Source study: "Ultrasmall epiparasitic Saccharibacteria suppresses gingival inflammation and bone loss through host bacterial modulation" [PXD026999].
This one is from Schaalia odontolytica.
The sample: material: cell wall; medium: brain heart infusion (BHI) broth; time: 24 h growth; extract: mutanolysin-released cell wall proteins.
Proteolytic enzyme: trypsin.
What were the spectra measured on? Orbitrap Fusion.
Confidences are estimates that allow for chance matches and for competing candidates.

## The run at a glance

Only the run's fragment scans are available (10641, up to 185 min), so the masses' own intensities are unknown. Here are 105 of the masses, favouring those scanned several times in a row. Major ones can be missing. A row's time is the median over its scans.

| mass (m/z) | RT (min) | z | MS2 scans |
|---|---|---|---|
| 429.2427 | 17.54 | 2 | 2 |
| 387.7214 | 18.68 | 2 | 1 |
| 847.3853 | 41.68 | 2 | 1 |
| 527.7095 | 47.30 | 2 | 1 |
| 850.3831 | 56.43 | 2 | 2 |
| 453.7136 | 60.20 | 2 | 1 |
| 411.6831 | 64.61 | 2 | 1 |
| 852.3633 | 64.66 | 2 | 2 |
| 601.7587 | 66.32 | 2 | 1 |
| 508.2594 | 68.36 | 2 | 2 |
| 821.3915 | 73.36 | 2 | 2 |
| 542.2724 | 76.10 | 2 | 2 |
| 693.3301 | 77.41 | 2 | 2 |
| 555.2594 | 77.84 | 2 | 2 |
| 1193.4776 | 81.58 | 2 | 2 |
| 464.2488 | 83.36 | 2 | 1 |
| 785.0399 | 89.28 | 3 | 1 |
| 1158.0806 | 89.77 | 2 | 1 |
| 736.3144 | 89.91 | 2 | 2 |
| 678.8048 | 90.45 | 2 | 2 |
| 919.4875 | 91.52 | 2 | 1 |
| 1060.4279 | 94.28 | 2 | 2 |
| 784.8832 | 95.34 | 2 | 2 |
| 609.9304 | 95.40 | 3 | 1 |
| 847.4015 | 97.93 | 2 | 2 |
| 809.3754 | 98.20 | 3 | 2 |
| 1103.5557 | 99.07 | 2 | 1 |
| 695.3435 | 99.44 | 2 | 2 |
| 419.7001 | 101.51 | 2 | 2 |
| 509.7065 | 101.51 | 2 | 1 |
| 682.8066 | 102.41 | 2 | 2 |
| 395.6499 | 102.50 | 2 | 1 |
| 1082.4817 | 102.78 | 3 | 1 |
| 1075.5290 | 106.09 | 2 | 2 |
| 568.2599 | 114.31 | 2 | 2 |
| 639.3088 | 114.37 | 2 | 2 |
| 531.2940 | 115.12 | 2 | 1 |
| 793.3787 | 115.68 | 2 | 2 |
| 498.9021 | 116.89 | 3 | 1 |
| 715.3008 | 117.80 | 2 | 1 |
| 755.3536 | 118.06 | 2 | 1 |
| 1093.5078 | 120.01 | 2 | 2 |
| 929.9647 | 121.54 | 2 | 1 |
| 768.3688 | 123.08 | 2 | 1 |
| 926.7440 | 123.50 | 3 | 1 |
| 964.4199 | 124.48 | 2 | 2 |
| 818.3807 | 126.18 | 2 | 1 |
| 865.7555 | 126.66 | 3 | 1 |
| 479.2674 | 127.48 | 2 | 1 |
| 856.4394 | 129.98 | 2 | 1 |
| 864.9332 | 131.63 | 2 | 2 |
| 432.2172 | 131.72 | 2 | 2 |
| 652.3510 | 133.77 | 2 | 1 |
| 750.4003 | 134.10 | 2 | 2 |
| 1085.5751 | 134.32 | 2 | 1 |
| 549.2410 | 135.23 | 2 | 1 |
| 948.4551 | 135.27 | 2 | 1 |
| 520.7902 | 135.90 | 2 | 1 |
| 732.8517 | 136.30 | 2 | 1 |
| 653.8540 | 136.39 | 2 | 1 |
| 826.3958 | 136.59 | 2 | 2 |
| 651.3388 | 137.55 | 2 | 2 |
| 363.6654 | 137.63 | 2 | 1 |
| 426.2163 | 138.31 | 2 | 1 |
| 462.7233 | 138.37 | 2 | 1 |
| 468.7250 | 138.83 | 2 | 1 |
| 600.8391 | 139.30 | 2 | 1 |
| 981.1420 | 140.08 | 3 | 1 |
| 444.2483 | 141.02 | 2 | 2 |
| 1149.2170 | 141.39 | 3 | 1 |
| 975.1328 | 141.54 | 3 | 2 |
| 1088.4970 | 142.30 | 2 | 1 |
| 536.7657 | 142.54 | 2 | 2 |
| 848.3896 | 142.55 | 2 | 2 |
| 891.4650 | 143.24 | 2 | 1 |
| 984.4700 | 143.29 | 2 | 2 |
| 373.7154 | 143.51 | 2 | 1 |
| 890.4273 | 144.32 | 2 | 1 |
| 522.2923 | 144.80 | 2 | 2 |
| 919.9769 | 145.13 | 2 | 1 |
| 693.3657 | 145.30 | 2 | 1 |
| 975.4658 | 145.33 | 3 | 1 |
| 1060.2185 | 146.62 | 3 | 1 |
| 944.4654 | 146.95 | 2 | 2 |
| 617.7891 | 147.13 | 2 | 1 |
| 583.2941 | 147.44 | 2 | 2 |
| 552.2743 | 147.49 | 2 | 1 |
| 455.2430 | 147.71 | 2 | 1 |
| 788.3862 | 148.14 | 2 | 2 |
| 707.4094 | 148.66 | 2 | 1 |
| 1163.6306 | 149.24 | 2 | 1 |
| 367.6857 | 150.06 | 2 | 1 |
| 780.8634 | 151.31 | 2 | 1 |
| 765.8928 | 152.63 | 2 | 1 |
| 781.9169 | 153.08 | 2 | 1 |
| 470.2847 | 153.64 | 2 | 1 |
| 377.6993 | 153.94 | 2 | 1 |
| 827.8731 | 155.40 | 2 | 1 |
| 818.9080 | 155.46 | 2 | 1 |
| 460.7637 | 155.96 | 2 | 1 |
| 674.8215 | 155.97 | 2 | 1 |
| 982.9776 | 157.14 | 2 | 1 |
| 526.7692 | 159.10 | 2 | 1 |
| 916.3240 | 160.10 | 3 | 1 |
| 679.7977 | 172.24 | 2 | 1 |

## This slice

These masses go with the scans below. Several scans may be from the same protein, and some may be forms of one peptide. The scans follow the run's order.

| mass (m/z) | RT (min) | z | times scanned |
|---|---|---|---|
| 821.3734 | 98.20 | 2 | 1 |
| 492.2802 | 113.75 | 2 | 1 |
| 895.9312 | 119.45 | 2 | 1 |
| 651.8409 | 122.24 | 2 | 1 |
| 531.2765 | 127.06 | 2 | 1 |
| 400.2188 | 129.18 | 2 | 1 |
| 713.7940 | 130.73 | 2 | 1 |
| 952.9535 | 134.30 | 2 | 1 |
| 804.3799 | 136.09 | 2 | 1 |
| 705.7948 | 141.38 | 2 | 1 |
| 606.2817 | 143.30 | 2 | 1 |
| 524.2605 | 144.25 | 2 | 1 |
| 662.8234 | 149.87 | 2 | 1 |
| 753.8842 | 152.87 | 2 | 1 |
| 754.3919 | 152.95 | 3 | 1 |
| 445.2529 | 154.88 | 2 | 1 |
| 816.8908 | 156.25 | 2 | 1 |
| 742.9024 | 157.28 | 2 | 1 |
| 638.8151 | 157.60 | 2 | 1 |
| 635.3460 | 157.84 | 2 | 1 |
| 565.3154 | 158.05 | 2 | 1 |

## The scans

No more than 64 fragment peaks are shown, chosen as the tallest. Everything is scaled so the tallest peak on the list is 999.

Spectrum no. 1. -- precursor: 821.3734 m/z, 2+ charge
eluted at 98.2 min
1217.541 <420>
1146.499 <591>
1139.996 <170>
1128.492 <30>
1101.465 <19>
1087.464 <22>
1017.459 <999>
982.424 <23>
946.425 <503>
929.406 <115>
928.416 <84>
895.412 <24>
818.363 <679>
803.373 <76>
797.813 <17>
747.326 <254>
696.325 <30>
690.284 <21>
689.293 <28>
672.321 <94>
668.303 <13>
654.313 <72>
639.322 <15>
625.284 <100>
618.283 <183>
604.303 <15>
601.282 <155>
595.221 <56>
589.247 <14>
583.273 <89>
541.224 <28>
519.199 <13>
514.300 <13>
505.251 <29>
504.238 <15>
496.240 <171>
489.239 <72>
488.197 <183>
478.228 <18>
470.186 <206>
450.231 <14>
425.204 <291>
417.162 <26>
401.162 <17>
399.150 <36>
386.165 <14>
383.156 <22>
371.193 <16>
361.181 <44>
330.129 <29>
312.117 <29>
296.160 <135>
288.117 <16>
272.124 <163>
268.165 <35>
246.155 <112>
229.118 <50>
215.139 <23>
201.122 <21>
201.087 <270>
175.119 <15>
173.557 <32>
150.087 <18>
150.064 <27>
Fragment annotation: 175.119 y1; 201.087 AE internal; 246.155 y2; 268.165 a3; 272.124 AEA internal; 296.160 b3; 312.117 EAE-H2O internal; 330.129 EAE internal; 361.181 y3; 425.204 b4; 478.228 b5-H2O; 489.239 y4; 496.240 b5; 618.283 y5; 625.284 b6; 696.325 b7; 747.326 y6; 818.363 y7; 895.412 b9; 928.416 y8-H2O; 929.406 y8-NH3; 946.425 y8; 1017.459 y9; 1128.492 y10-H2O; 1146.499 y10; 1217.541 y11
What it could be:
* [Gln->pyro-Glu]-QIAEAEAQAEEQDAR: secure, 99%
Protein: Chaperone protein ClpB (clpB, A0A2I1I1Y1)

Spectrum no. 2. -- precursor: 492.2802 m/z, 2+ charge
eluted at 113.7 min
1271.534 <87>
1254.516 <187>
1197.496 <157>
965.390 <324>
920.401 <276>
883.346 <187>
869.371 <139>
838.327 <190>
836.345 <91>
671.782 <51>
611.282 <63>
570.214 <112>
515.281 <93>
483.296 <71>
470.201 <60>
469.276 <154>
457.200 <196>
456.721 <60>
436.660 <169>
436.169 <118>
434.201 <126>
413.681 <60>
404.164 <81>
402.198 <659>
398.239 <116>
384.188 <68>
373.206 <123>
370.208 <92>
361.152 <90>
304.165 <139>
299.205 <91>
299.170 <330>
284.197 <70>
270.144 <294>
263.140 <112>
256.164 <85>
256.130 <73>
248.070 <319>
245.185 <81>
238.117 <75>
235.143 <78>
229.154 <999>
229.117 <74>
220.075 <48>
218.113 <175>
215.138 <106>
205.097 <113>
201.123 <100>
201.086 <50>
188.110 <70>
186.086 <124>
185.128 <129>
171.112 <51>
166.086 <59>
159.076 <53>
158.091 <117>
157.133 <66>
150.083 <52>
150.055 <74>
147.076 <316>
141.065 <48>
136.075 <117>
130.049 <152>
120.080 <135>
Fragment annotation: 130.049 y1-NH3; 147.076 y1; 158.091 a2; 186.086 b2; 201.086 y2-NH3; 218.113 y2; 238.117 PSA-H2O internal; 256.130 PSA internal; 284.197 ALV internal; 299.170 b3; 384.188 y4-H2O; 398.239 b4; 402.198 y4; 469.276 b5; 515.281 y5
What it could be:
* NALVALPSAQ: secure, 99%
Protein: Chaperone protein ClpB (clpB, A0A2I1I1Y1)

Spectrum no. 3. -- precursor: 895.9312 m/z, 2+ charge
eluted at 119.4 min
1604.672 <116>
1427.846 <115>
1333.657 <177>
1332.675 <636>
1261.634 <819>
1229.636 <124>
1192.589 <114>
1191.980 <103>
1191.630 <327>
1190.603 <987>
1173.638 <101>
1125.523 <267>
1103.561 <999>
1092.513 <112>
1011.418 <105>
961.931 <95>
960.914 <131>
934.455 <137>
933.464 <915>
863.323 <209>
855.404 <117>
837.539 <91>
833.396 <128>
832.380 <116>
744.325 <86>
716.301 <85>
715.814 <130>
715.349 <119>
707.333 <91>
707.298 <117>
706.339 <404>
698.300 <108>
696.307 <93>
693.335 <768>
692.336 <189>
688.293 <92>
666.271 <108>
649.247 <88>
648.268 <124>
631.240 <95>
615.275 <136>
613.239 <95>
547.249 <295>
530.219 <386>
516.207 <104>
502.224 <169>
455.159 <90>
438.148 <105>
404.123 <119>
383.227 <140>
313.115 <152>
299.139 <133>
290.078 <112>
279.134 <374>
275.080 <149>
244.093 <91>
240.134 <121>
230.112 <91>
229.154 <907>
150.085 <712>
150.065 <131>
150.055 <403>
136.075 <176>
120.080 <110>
Fragment annotation: 230.112 AAS internal; 502.224 a6; 530.219 b6; 688.293 b8; 706.339 y7; 933.464 y9; 1103.561 y11; 1125.523 b13-NH3; 1190.603 y12; 1261.634 y13; 1332.675 y14
What it could be:
* GSNEAAASGIVQGSQETGK: probable, 85%
Protein: LacI family transcriptional regulator (APY09_04765, A0A0V8S001)

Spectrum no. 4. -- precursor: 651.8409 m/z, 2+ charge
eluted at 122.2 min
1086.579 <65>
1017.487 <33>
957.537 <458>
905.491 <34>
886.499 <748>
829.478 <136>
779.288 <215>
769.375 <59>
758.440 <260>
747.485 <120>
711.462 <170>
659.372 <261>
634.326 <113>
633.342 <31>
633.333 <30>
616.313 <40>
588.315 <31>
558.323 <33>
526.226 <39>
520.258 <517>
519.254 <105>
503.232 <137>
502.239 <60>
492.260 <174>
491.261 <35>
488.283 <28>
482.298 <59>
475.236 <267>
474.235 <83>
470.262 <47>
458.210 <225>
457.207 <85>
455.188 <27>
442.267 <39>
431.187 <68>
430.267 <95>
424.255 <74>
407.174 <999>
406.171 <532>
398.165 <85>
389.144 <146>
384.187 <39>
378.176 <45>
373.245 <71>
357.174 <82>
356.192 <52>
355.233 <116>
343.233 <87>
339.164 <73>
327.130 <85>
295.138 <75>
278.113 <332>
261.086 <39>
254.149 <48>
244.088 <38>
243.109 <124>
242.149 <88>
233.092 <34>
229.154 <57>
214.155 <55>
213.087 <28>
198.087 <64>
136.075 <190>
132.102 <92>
Fragment annotation: 198.087 b3-H2O; 229.154 y2-NH3; 327.130 b4-H2O; 343.233 y3; 398.165 b5-H2O; 430.267 y4; 455.188 b6-H2O; 470.262 y10-H2O++; 526.226 b7-H2O; 558.323 y5; 659.372 y6; 758.440 y7; 829.478 y8; 886.499 y9; 957.537 y10; 1086.579 y11
What it could be:
* GGTEAGAVTQSPVK with an M+1 precursor: secure, 99%
Protein: LacI family transcriptional regulator (APY09_04765, A0A0V8S001)

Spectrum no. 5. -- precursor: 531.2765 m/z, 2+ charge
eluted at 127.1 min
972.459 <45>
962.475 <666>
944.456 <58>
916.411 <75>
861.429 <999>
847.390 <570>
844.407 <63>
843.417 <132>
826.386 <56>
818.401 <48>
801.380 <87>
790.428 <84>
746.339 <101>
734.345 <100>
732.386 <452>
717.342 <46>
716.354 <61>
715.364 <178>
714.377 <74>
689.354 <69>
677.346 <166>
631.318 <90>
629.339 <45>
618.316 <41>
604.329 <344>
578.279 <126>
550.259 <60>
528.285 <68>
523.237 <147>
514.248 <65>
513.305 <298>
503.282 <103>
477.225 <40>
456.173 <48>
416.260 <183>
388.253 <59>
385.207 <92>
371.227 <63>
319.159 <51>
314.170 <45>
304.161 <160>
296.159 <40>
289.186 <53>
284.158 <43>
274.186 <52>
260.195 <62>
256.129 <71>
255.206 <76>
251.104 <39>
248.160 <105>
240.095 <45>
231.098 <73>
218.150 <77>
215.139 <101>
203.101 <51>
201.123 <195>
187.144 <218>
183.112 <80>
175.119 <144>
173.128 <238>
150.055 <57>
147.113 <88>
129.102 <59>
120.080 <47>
Fragment annotation: 129.102 y1-H2O; 147.113 y1; 173.128 a2; 183.112 b2-H2O; 201.123 b2; 203.101 TE-CO internal; 231.098 TE internal; 260.195 y2; 371.227 y3-NH3; 388.253 y3; 503.282 y4; 604.329 y5; 714.377 y6-H2O; 715.364 y6-NH3; 732.386 y6; 843.417 y7-H2O; 844.407 y7-NH3; 861.429 y7; 944.456 y8-H2O; 962.475 y8
What it could be:
* VTEQTDQLK: secure, 99%
Protein: LacI family transcriptional regulator (APY09_04765, A0A0V8S001)

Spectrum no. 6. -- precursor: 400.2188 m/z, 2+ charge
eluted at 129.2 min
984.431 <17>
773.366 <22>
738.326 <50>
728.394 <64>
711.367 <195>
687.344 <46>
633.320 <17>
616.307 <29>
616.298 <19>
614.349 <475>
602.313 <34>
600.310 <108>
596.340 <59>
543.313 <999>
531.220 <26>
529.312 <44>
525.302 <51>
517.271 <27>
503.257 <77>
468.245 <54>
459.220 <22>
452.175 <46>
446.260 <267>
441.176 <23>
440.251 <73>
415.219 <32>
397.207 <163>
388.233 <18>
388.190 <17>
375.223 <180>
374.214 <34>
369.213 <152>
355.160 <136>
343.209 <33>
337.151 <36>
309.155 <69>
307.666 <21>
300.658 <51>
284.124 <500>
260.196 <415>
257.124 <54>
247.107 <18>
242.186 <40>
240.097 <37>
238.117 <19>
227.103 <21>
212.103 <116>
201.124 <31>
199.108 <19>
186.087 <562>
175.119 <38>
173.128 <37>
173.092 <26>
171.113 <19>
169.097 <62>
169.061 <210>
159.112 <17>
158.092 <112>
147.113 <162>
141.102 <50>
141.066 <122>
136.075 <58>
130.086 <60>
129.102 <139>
Fragment annotation: 129.102 y1-H2O; 130.086 y1-NH3; 141.102 AP-CO internal; 147.113 y1; 158.092 a2; 169.061 b2-NH3; 169.097 AP internal; 186.087 b2; 240.097 b3-NH3; 242.186 y2-H2O; 257.124 b3; 260.196 y2; 284.124 PAD internal; 337.151 b4-NH3; 355.160 APAD internal; 375.223 y3; 397.207 PADL internal; 446.260 y4; 525.302 y5-H2O; 543.313 y5; 596.340 y6-H2O; 614.349 y6; 711.367 y7-NH3; 728.394 y7
What it could be:
* ANAPADLK: secure, 99%
Protein: LacI family transcriptional regulator (APY09_04765, A0A0V8S001)

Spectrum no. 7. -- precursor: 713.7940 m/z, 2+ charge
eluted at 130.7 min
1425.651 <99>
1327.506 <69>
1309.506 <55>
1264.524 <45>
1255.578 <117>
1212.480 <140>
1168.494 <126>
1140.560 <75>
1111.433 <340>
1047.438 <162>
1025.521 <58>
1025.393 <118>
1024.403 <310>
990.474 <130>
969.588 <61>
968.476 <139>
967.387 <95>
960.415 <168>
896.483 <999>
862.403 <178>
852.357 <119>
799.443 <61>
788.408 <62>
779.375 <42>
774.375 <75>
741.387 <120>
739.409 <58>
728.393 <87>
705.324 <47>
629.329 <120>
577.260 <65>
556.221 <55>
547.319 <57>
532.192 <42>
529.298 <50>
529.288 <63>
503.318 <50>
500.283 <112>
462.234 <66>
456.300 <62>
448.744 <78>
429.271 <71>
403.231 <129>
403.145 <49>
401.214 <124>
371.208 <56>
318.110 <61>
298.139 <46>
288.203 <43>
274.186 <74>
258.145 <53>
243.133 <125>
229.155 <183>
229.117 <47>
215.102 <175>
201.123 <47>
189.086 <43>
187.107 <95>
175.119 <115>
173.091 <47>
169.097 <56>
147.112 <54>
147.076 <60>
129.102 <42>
Fragment annotation: 129.102 y1-H2O; 147.112 y1; 187.107 a2; 215.102 b2; 258.145 y2-H2O; 298.139 b3-H2O; 462.234 y3; 556.221 y9++; 577.260 y4; 705.324 y5; 852.357 y6; 967.387 y7; 1024.403 y8; 1047.438 y9-CH4SO; 1111.433 y9; 1212.480 y10; 1309.506 y11-H2O; 1327.506 y11
What it could be:
* VDTSGDM[Oxidation]QDWEK: secure, 99%
Protein: LacI family transcriptional regulator (APY09_04765, A0A0V8S001)

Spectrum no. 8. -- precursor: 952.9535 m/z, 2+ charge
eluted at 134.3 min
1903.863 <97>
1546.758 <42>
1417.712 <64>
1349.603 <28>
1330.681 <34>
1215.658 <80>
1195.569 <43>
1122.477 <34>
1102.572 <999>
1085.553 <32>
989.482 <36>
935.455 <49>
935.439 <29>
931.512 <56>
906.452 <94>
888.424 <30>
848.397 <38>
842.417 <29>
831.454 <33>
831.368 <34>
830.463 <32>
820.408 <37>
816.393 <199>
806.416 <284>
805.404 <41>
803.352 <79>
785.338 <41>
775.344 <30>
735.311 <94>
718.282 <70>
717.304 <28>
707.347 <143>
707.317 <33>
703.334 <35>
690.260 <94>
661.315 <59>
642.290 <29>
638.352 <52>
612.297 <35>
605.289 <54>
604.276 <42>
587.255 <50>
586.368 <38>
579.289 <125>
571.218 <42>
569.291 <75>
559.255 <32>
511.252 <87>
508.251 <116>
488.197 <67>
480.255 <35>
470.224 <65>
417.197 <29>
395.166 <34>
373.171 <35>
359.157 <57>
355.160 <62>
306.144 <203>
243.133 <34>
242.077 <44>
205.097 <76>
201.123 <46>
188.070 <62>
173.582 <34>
Fragment annotation: 242.077 b3-H2O; 359.157 b4; 373.171 SGVE internal; 488.197 b5; 605.289 y5; 690.260 b7; 785.338 b8-H2O; 805.404 y7; 906.452 y8; 1085.553 y10-NH3; 1102.572 y10; 1215.658 y11; 1330.681 y12; 1417.712 y13; 1546.758 y14
What it could be:
* DSGVESDIPVTTVQTDNK: probable, 90%
Protein: LacI family transcriptional regulator (APY09_04765, A0A0V8S001)

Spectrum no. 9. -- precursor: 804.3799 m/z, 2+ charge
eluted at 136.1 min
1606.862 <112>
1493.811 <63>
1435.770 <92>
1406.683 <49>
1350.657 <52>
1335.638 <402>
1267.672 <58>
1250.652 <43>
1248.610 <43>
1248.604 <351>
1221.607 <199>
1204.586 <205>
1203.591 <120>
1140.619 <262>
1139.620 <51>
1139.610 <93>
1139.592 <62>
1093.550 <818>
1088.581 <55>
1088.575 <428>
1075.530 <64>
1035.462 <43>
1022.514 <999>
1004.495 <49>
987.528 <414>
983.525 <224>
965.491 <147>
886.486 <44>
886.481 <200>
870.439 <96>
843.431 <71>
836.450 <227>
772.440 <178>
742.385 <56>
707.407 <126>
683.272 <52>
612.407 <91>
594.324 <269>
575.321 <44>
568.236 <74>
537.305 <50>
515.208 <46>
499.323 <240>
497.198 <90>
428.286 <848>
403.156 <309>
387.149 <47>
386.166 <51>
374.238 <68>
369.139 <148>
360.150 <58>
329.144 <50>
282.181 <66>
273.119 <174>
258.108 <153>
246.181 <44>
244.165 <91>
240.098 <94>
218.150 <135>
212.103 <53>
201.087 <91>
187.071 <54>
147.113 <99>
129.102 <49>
Fragment annotation: 129.102 y1-H2O; 147.113 y1; 187.071 b2; 201.087 AE internal; 240.098 b3-H2O; 246.181 y2; 258.108 b3; 329.144 AEQ internal; 369.139 b4-H2O; 374.238 y3; 386.166 GAEQ internal; 387.149 b4; 497.198 b5-H2O; 515.208 b5; 537.305 y4; 568.236 b6-H2O; 594.324 y5; 707.407 y6; 836.450 y7; 965.491 y8; 1004.495 y9-H2O; 1022.514 y9; 1075.530 y10-H2O; 1093.550 y10; 1203.591 y11-H2O; 1204.586 y11-NH3; 1221.607 y11; 1350.657 y12
What it could be:
* EGAEQAGEELGYQVK: secure, 99%
Protein: LacI family transcriptional regulator (APY09_04765, A0A0V8S001)

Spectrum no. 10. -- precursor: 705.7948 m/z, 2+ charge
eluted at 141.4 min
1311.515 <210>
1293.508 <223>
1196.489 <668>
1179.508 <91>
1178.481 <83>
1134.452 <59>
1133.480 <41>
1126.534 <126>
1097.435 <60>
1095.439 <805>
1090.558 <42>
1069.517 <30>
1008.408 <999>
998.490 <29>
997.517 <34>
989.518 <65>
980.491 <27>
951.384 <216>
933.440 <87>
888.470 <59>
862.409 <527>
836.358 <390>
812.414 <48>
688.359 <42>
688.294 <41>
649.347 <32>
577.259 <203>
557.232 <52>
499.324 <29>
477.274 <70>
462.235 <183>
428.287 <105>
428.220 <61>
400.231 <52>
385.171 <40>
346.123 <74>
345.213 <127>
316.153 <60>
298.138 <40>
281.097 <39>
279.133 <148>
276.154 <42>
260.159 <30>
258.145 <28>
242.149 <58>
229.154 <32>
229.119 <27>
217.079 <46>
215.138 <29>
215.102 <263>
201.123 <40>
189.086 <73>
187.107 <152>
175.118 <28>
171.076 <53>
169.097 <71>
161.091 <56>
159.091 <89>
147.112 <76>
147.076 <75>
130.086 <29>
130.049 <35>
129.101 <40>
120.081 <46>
Compared with scan 7, this peptide measures about 16.00 Da lighter. The peaks in common include that scan's b2, y1, y3 and y4. Moved by the same mass: that scan's y6 to 836.358, y7 to 951.384, y8 to 1008.408, y9 to 1095.439, y10 to 1196.489.
Fragment annotation: 129.101 y1-H2O; 130.086 y1-NH3; 147.112 y1; 159.091 imm W; 161.091 TS-CO internal; 171.076 TS-H2O internal; 187.107 a2; 189.086 TS internal; 215.102 b2; 217.079 DT internal; 258.145 y2-H2O; 276.154 y2; 298.138 b3-H2O; 316.153 b3; 385.171 b4-H2O; 462.235 y3; 577.259 y4; 688.294 y5-NH3; 836.358 y6; 951.384 y7; 1008.408 y8; 1095.439 y9; 1178.481 y10-H2O; 1196.489 y10; 1293.508 y11-H2O; 1311.515 y11
What it could be:
* VDTSGDMQDWEK: secure, 99%
Protein: LacI family transcriptional regulator (APY09_04765, A0A0V8S001)

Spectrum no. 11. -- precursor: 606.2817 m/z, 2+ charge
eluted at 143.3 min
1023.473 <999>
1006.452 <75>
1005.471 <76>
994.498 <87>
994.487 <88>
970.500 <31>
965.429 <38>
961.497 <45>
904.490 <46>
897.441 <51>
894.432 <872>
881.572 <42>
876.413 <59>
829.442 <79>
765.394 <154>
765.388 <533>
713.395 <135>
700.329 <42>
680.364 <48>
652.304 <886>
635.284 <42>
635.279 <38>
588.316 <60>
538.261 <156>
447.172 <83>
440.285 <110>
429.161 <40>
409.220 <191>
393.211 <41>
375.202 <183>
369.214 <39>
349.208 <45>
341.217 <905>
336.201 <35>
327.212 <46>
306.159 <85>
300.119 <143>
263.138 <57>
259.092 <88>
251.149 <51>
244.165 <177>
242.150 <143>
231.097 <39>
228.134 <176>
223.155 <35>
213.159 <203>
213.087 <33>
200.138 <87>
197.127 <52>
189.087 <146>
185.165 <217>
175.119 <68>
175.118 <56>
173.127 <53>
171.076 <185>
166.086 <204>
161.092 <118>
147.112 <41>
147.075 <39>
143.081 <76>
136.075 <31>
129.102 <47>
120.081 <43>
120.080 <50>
Fragment annotation: 120.081 imm F; 161.092 a2; 171.076 b2-H2O; 175.119 y1; 189.087 b2; 200.138 IN-CO internal; 213.087 TE-H2O internal; 228.134 IN internal; 231.097 TE internal; 259.092 EE internal; 300.119 b3-H2O; 409.220 y3; 429.161 b4-H2O; 447.172 b4; 538.261 y4; 635.279 y5-NH3; 652.304 y5; 765.388 y6; 876.413 y7-H2O; 894.432 y7; 1005.471 y8-H2O; 1006.452 y8-NH3; 1023.473 y8
What it could be:
* STEEINESFR: secure, 99%
Protein: Ribonucleoside-diphosphate reductase subunit beta (nrdF, A0A857A795)

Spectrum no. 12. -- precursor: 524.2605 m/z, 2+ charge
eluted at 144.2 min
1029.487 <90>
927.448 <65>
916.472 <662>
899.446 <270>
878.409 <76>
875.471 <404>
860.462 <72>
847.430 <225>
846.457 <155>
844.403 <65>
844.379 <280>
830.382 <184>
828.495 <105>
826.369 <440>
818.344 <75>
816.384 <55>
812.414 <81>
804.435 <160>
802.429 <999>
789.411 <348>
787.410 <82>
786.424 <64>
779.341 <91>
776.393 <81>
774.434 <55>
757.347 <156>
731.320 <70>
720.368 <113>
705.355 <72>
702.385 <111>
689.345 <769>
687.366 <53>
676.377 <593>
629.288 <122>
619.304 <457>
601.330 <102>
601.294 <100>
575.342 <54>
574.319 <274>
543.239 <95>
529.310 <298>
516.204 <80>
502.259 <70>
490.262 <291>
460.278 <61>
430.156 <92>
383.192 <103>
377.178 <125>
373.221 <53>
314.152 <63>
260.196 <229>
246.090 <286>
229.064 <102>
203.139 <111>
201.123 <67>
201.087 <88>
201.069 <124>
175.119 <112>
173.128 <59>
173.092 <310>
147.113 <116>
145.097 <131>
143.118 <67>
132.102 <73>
Fragment annotation: 147.113 y1; 229.064 b2-NH3; 246.090 b2; 260.196 y2; 430.156 DNAE internal; 460.278 y4; 574.319 y5; 689.345 y6; 802.429 y7; 899.446 y8-NH3; 916.472 y8
What it could be:
* MNIDNAEIK: secure, 99%
Protein: LacI family transcriptional regulator (APY09_04765, A0A0V8S001)

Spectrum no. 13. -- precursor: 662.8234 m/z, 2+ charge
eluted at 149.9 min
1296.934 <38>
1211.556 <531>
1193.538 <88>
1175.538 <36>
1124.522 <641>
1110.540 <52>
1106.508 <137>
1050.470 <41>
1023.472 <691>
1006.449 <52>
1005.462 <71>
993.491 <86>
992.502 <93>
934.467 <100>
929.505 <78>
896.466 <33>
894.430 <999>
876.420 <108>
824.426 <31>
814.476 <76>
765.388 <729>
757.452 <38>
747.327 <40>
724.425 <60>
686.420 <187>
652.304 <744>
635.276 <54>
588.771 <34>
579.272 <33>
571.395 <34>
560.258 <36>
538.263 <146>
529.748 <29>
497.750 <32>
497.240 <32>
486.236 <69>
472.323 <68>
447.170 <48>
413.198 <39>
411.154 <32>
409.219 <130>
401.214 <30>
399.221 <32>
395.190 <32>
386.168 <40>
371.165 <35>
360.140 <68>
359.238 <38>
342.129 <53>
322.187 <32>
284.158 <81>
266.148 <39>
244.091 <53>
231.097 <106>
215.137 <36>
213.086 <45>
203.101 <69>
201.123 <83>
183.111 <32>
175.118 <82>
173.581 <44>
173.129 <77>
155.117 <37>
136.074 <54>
Relative to scan 11, this peptide measures about 113.08 Da heavier. The peaks in common include scan 11's y1, y3, y4, y5, y6, y7 and y8. Moved by the same mass: scan 11's b4 to 560.258 (b5 here).
Fragment annotation: 173.129 a2; 175.118 y1; 183.111 b2-H2O; 201.123 b2; 203.101 TE-CO internal; 213.086 TE-H2O internal; 231.097 TE internal; 244.091 NE internal; 284.158 b3-H2O; 322.187 y2; 342.129 TEE-H2O internal; 360.140 TEE internal; 409.219 y3; 413.198 b4-H2O; 447.170 STEE internal; 538.263 y4; 560.258 b5; 635.276 y5-NH3; 652.304 y5; 765.388 y6; 876.420 y7-H2O; 894.430 y7; 1005.462 y8-H2O; 1006.449 y8-NH3; 1023.472 y8; 1106.508 y9-H2O; 1124.522 y9; 1193.538 y10-H2O; 1211.556 y10
What it could be:
* LSTEEINESFR: secure, 99%
Protein: Ribonucleoside-diphosphate reductase subunit beta (nrdF, A0A857A795)

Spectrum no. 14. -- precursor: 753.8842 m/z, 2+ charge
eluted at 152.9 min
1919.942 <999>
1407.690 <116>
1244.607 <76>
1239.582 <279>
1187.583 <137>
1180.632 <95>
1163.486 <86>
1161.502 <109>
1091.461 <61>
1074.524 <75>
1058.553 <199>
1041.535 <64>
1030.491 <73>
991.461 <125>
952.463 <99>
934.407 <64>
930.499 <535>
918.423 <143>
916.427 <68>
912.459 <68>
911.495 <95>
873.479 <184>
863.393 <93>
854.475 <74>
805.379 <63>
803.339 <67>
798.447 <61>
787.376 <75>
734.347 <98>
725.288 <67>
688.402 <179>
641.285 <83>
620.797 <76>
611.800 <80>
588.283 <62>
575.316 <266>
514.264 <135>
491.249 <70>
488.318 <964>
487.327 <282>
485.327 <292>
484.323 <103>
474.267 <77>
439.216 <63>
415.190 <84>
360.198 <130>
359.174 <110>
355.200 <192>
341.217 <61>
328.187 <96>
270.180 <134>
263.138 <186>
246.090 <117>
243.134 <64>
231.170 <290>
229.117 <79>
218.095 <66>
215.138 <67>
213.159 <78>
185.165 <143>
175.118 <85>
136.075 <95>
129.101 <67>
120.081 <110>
Fragment annotation: 129.101 a2; 136.075 imm Y; 175.118 y1; 474.267 y4; 575.316 y5; 688.402 y6; 798.447 y7-H2O; 873.479 y8; 930.499 y9; 1041.535 y10-NH3; 1058.553 y10; 1187.583 y11; 1407.690 y13
What it could be:
* VGYEQGGQLTEAVR: secure, 98%
Protein: Chaperone protein ClpB (clpB, A0A2I1I1Y1)

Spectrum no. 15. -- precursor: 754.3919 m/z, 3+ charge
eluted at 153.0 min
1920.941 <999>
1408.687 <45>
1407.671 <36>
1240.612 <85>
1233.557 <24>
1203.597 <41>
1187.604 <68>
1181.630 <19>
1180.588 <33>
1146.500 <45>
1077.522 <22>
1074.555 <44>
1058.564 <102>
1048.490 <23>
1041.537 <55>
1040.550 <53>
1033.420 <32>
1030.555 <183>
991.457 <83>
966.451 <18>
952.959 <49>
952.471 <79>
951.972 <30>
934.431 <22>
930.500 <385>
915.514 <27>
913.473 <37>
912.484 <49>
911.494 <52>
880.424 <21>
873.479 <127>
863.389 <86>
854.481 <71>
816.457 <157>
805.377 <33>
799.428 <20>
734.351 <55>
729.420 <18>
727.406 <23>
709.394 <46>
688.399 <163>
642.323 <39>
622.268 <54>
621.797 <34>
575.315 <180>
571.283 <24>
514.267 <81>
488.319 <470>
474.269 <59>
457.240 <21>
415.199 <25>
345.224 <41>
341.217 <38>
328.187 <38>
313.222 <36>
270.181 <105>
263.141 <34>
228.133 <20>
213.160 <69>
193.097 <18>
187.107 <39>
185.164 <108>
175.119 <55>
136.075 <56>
Relative to scan 14, this peptide measures about 754.40 Da heavier. The peaks in common include scan 14's y4, y5, y6, y8, y9, y10, y11 and y13.
Fragment annotation: 136.075 imm Y; 175.119 y1; 185.164 a2; 213.160 b2; 228.133 VGA internal; 263.141 YV internal; 270.181 b3; 313.222 a4; 341.217 b4; 345.224 y3; 415.199 PPGY internal; 457.240 y4-NH3; 474.269 y4; 514.267 PPGYV internal; 571.283 PPGYVG internal; 575.315 y5; 688.399 y6; 799.428 y7-NH3; 816.457 y7; 854.481 b9; 873.479 y8; 911.494 b10; 912.484 y9-H2O; 913.473 y9-NH3; 930.500 y9; 951.972 y18-H2O++; 952.471 y18-NH3++; 1040.550 y10-H2O; 1041.537 y10-NH3; 1058.564 y10; 1074.555 b11; 1187.604 y11; 1203.597 b12; 1407.671 y13; 1920.941 y18
What it could be:
* LVGAPPGYVGYEQGGQLTEAVR: secure, 99%
Protein: Chaperone protein ClpB (clpB, A0A2I1I1Y1)

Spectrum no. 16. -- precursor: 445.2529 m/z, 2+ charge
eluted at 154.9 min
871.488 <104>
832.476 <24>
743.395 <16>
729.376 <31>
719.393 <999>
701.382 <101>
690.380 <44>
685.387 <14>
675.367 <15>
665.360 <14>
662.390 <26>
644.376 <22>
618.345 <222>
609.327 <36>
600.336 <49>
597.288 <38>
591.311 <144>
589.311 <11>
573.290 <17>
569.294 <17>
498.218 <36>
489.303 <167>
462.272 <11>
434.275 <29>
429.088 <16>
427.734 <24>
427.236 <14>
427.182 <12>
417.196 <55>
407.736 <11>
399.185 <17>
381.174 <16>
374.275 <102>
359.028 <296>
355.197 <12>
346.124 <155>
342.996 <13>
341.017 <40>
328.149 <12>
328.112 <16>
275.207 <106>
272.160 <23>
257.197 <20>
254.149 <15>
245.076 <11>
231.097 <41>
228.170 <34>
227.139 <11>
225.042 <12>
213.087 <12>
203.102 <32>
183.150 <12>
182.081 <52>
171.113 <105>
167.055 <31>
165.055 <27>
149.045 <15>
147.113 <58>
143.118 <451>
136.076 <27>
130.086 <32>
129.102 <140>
Fragment annotation: 129.102 y1-H2O; 130.086 y1-NH3; 143.118 a2; 147.113 y1; 171.113 b2; 203.102 TE-CO internal; 213.087 TE-H2O internal; 228.170 VK internal; 231.097 TE internal; 245.076 ED internal; 254.149 b3-H2O; 257.197 y2-H2O; 272.160 b3; 275.207 y2; 328.112 TED-H2O internal; 346.124 TED internal; 374.275 y3; 407.736 y7-H2O++; 489.303 y4; 498.218 b5-H2O; 597.288 b6-H2O; 600.336 y5-H2O; 618.345 y5; 701.382 y6-H2O; 719.393 y6; 743.395 b7; 832.476 y7
What it could be:
* GLTEDVKK: secure, 99%
Protein: Ribonucleoside-diphosphate reductase subunit beta (nrdF, A0A857A795)

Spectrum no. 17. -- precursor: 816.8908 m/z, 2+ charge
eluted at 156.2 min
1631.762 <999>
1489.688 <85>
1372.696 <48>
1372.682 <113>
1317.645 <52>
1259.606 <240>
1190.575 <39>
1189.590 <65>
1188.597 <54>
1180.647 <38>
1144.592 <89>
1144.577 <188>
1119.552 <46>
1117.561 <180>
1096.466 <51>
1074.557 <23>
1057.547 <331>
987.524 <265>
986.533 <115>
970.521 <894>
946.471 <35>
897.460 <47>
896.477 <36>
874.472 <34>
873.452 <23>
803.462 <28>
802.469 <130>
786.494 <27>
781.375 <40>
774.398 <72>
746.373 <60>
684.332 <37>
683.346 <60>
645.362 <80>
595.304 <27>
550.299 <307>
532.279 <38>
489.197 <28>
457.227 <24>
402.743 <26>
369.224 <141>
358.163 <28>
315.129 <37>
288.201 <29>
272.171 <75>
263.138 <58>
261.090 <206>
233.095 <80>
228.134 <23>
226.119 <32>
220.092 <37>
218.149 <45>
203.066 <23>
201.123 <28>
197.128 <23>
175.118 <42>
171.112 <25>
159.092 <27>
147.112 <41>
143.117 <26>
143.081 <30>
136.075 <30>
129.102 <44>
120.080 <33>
Fragment annotation: 175.118 y1; 233.095 a2; 261.090 b2; 288.201 y2; 358.163 ELD internal; 457.227 VEID internal; 489.197 b4; 532.279 y4; 645.362 y5; 774.398 y6; 873.452 y7; 970.521 y8; 1057.547 y9; 1144.577 y10; 1259.606 y11; 1372.696 y12
What it could be:
* MELDSSPVEIDELR: secure, 99%
Protein: Chaperone protein ClpB (clpB, A0A2I1I1Y1)

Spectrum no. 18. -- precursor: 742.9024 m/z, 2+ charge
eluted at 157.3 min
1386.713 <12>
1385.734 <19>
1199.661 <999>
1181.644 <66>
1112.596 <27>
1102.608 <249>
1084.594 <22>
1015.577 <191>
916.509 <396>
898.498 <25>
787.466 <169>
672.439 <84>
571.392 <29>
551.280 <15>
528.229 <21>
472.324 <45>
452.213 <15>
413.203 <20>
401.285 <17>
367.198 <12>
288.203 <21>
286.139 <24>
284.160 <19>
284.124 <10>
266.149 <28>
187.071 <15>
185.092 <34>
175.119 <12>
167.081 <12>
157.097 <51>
Fragment annotation: 157.097 b2; 167.081 PS-H2O internal; 175.119 y1; 185.092 PS internal; 187.071 GE internal; 266.149 PSV-H2O internal; 284.124 GEP internal; 284.160 PSV internal; 286.139 b3; 288.203 y2; 401.285 y3; 413.203 EPSV internal; 452.213 b5-H2O; 472.324 y4; 528.229 PSVED internal; 551.280 b6-H2O; 571.392 y5; 672.439 y6; 787.466 y7; 898.498 y8-H2O; 916.509 y8; 1015.577 y9; 1084.594 y10-H2O; 1102.608 y10; 1181.644 y11-H2O; 1199.661 y11; 1385.734 y13
What it could be:
* VGEPSVEDTVAILR: secure, 99%
Protein: Chaperone protein ClpB (clpB, A0A2I1I1Y1)

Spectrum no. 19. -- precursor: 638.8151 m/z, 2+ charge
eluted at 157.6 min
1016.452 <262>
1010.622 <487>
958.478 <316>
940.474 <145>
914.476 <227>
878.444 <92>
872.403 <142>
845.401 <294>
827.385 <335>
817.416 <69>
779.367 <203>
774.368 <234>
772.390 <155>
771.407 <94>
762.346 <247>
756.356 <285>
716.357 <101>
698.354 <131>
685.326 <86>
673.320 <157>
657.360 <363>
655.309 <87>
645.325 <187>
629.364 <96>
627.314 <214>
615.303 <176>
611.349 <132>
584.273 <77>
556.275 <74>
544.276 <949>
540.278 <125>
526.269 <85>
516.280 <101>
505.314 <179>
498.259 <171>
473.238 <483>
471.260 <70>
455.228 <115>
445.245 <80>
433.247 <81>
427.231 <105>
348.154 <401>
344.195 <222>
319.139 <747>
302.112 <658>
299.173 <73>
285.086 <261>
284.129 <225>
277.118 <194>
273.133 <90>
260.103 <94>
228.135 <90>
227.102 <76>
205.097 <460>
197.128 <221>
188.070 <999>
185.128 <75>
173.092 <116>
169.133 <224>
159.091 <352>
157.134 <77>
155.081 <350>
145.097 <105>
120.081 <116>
Fragment annotation: 120.081 imm F; 145.097 a2; 155.081 b2-H2O; 157.134 AI-CO internal; 159.091 imm W; 169.133 PV-CO internal; 173.092 b2; 185.128 AI internal; 197.128 PV internal; 205.097 y1; 227.102 EP internal; 228.135 IN internal; 277.118 FE internal; 284.129 b3-H2O; 299.173 AIN internal; 302.112 y2-NH3; 319.139 y2; 344.195 PVF internal; 348.154 FEA internal; 473.238 EPVF internal; 498.259 b5; 544.276 PVFEA internal; 627.314 b6-H2O; 645.325 b6; 657.360 PVFEAI internal; 756.356 b7-H2O; 762.346 y6-NH3; 774.368 b7; 779.367 y6; 827.385 b8-H2O; 845.401 b8; 878.444 y7; 940.474 b9-H2O; 958.478 b9
What it could be:
* ATEPVFEAINW: secure, 99%
Protein: Ribonucleoside-diphosphate reductase subunit beta (nrdF, A0A857A795)

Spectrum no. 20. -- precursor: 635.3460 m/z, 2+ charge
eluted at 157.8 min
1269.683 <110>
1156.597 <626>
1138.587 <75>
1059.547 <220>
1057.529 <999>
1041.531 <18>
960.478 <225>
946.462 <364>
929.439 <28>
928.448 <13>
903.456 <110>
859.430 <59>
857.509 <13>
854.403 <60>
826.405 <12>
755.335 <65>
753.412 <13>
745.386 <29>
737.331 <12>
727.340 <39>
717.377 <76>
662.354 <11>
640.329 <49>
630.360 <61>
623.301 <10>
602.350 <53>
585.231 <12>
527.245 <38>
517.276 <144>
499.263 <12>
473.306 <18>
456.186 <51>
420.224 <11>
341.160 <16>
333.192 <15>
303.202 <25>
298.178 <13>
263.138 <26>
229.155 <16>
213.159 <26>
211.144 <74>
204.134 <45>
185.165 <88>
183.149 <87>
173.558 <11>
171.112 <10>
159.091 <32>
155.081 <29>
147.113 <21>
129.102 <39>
Fragment annotation: 129.102 y1-H2O; 147.113 y1; 159.091 imm W; 183.149 a2; 211.144 b2; 298.178 PLS internal; 333.192 y2; 420.224 y3; 499.263 y4-H2O; 517.276 y4; 527.245 PLSND internal; 623.301 b6-NH3; 630.360 y5; 640.329 b6; 745.386 y6; 753.412 b7; 859.430 y7; 928.448 y8-H2O; 929.439 y8-NH3; 946.462 y8; 1041.531 y9-H2O; 1059.547 y9; 1138.587 y10-H2O; 1156.597 y10; 1269.683 precursor
What it could be:
* IPLSNDLPSWK: secure, 99%
Protein: Ribonucleoside-diphosphate reductase subunit beta (nrdF, A0A857A795)

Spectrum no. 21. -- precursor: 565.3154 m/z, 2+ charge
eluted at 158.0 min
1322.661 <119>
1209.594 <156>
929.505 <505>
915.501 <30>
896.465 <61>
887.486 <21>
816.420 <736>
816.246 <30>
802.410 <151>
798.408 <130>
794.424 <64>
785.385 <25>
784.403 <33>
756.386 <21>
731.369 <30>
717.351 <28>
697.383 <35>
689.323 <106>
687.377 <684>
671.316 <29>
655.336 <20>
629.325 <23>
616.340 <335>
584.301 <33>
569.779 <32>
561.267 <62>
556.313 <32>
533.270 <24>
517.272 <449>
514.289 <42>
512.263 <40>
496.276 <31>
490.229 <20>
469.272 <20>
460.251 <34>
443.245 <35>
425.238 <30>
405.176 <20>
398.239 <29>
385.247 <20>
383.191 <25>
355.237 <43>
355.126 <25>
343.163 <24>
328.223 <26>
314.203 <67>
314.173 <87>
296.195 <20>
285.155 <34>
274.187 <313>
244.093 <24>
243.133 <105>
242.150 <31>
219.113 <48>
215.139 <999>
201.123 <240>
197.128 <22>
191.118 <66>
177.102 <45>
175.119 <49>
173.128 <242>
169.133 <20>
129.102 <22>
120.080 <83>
Fragment annotation: 173.128 a2; 175.119 y1; 201.123 b2; 215.139 LE-CO internal; 243.133 LE internal; 244.093 GAD internal; 274.187 y2; 296.195 b3-H2O; 314.173 LEA internal; 343.163 VGAD internal; 425.238 b4-H2O; 443.245 b4; 460.251 y4; 496.276 b5-H2O; 514.289 b5; 517.272 y5; 556.313 precursor-H2O++; 616.340 y6; 687.377 y7; 798.408 y8-H2O; 816.420 y8; 929.505 y9
What it could be:
* SLLEAVGADVR: secure, 99%
Protein: Chaperone protein ClpB (clpB, A0A2I1I1Y1)

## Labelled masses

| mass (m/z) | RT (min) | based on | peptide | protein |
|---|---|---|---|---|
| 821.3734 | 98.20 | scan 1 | [Gln->pyro-Glu]-QIAEAEAQAEEQDAR | clpB |
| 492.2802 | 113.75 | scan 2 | NALVALPSAQ | clpB |
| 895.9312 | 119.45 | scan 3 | GSNEAAASGIVQGSQETGK | LacI family transcriptional regulator (A0A0V8S001) |
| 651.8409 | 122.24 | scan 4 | GGTEAGAVTQSPVK with an M+1 precursor | LacI family transcriptional regulator (A0A0V8S001) |
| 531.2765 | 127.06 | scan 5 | VTEQTDQLK | LacI family transcriptional regulator (A0A0V8S001) |
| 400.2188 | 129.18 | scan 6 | ANAPADLK | LacI family transcriptional regulator (A0A0V8S001) |
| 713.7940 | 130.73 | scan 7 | VDTSGDM[Oxidation]QDWEK | LacI family transcriptional regulator (A0A0V8S001) |
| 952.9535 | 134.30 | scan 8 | DSGVESDIPVTTVQTDNK | LacI family transcriptional regulator (A0A0V8S001) |
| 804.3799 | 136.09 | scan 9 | EGAEQAGEELGYQVK | LacI family transcriptional regulator (A0A0V8S001) |
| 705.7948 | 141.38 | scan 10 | VDTSGDMQDWEK | LacI family transcriptional regulator (A0A0V8S001) |
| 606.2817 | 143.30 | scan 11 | STEEINESFR | nrdF |
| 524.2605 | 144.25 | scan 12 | MNIDNAEIK | LacI family transcriptional regulator (A0A0V8S001) |
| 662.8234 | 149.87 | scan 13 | LSTEEINESFR | nrdF |
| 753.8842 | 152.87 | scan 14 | VGYEQGGQLTEAVR | clpB |
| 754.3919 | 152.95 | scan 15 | LVGAPPGYVGYEQGGQLTEAVR | clpB |
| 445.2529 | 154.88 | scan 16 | GLTEDVKK | nrdF |
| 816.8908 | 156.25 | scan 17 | MELDSSPVEIDELR | clpB |
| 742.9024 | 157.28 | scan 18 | VGEPSVEDTVAILR | clpB |
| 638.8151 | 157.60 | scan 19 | ATEPVFEAINW | nrdF |
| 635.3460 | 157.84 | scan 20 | IPLSNDLPSWK | nrdF |
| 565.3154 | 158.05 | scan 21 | SLLEAVGADVR | clpB |

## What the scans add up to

- Scans 1, 2, 14, 15, 17, 18 and 21: 7 peptides of Chaperone protein ClpB (clpB, A0A2I1I1Y1). These scans cover residues 47-57, 65-74, 338-351, 403-416, 516-530 and 656-677 of its 870 residues.
- Scans 3, 4, 5, 6, 7, 8, 9, 10 and 12: 8 peptides of LacI family transcriptional regulator (APY09_04765, A0A0V8S001). These scans cover residues 48-59, 87-101, 111-119, 157-174, 220-227, 259-277, 296-309 and 341-349 of its 354 residues.
- Scans 11, 13, 16, 19 and 20: 5 peptides of Ribonucleoside-diphosphate reductase subunit beta (nrdF, A0A857A795). These scans cover residues 2-12, 37-47, 114-124 and 246-253 of its 320 residues.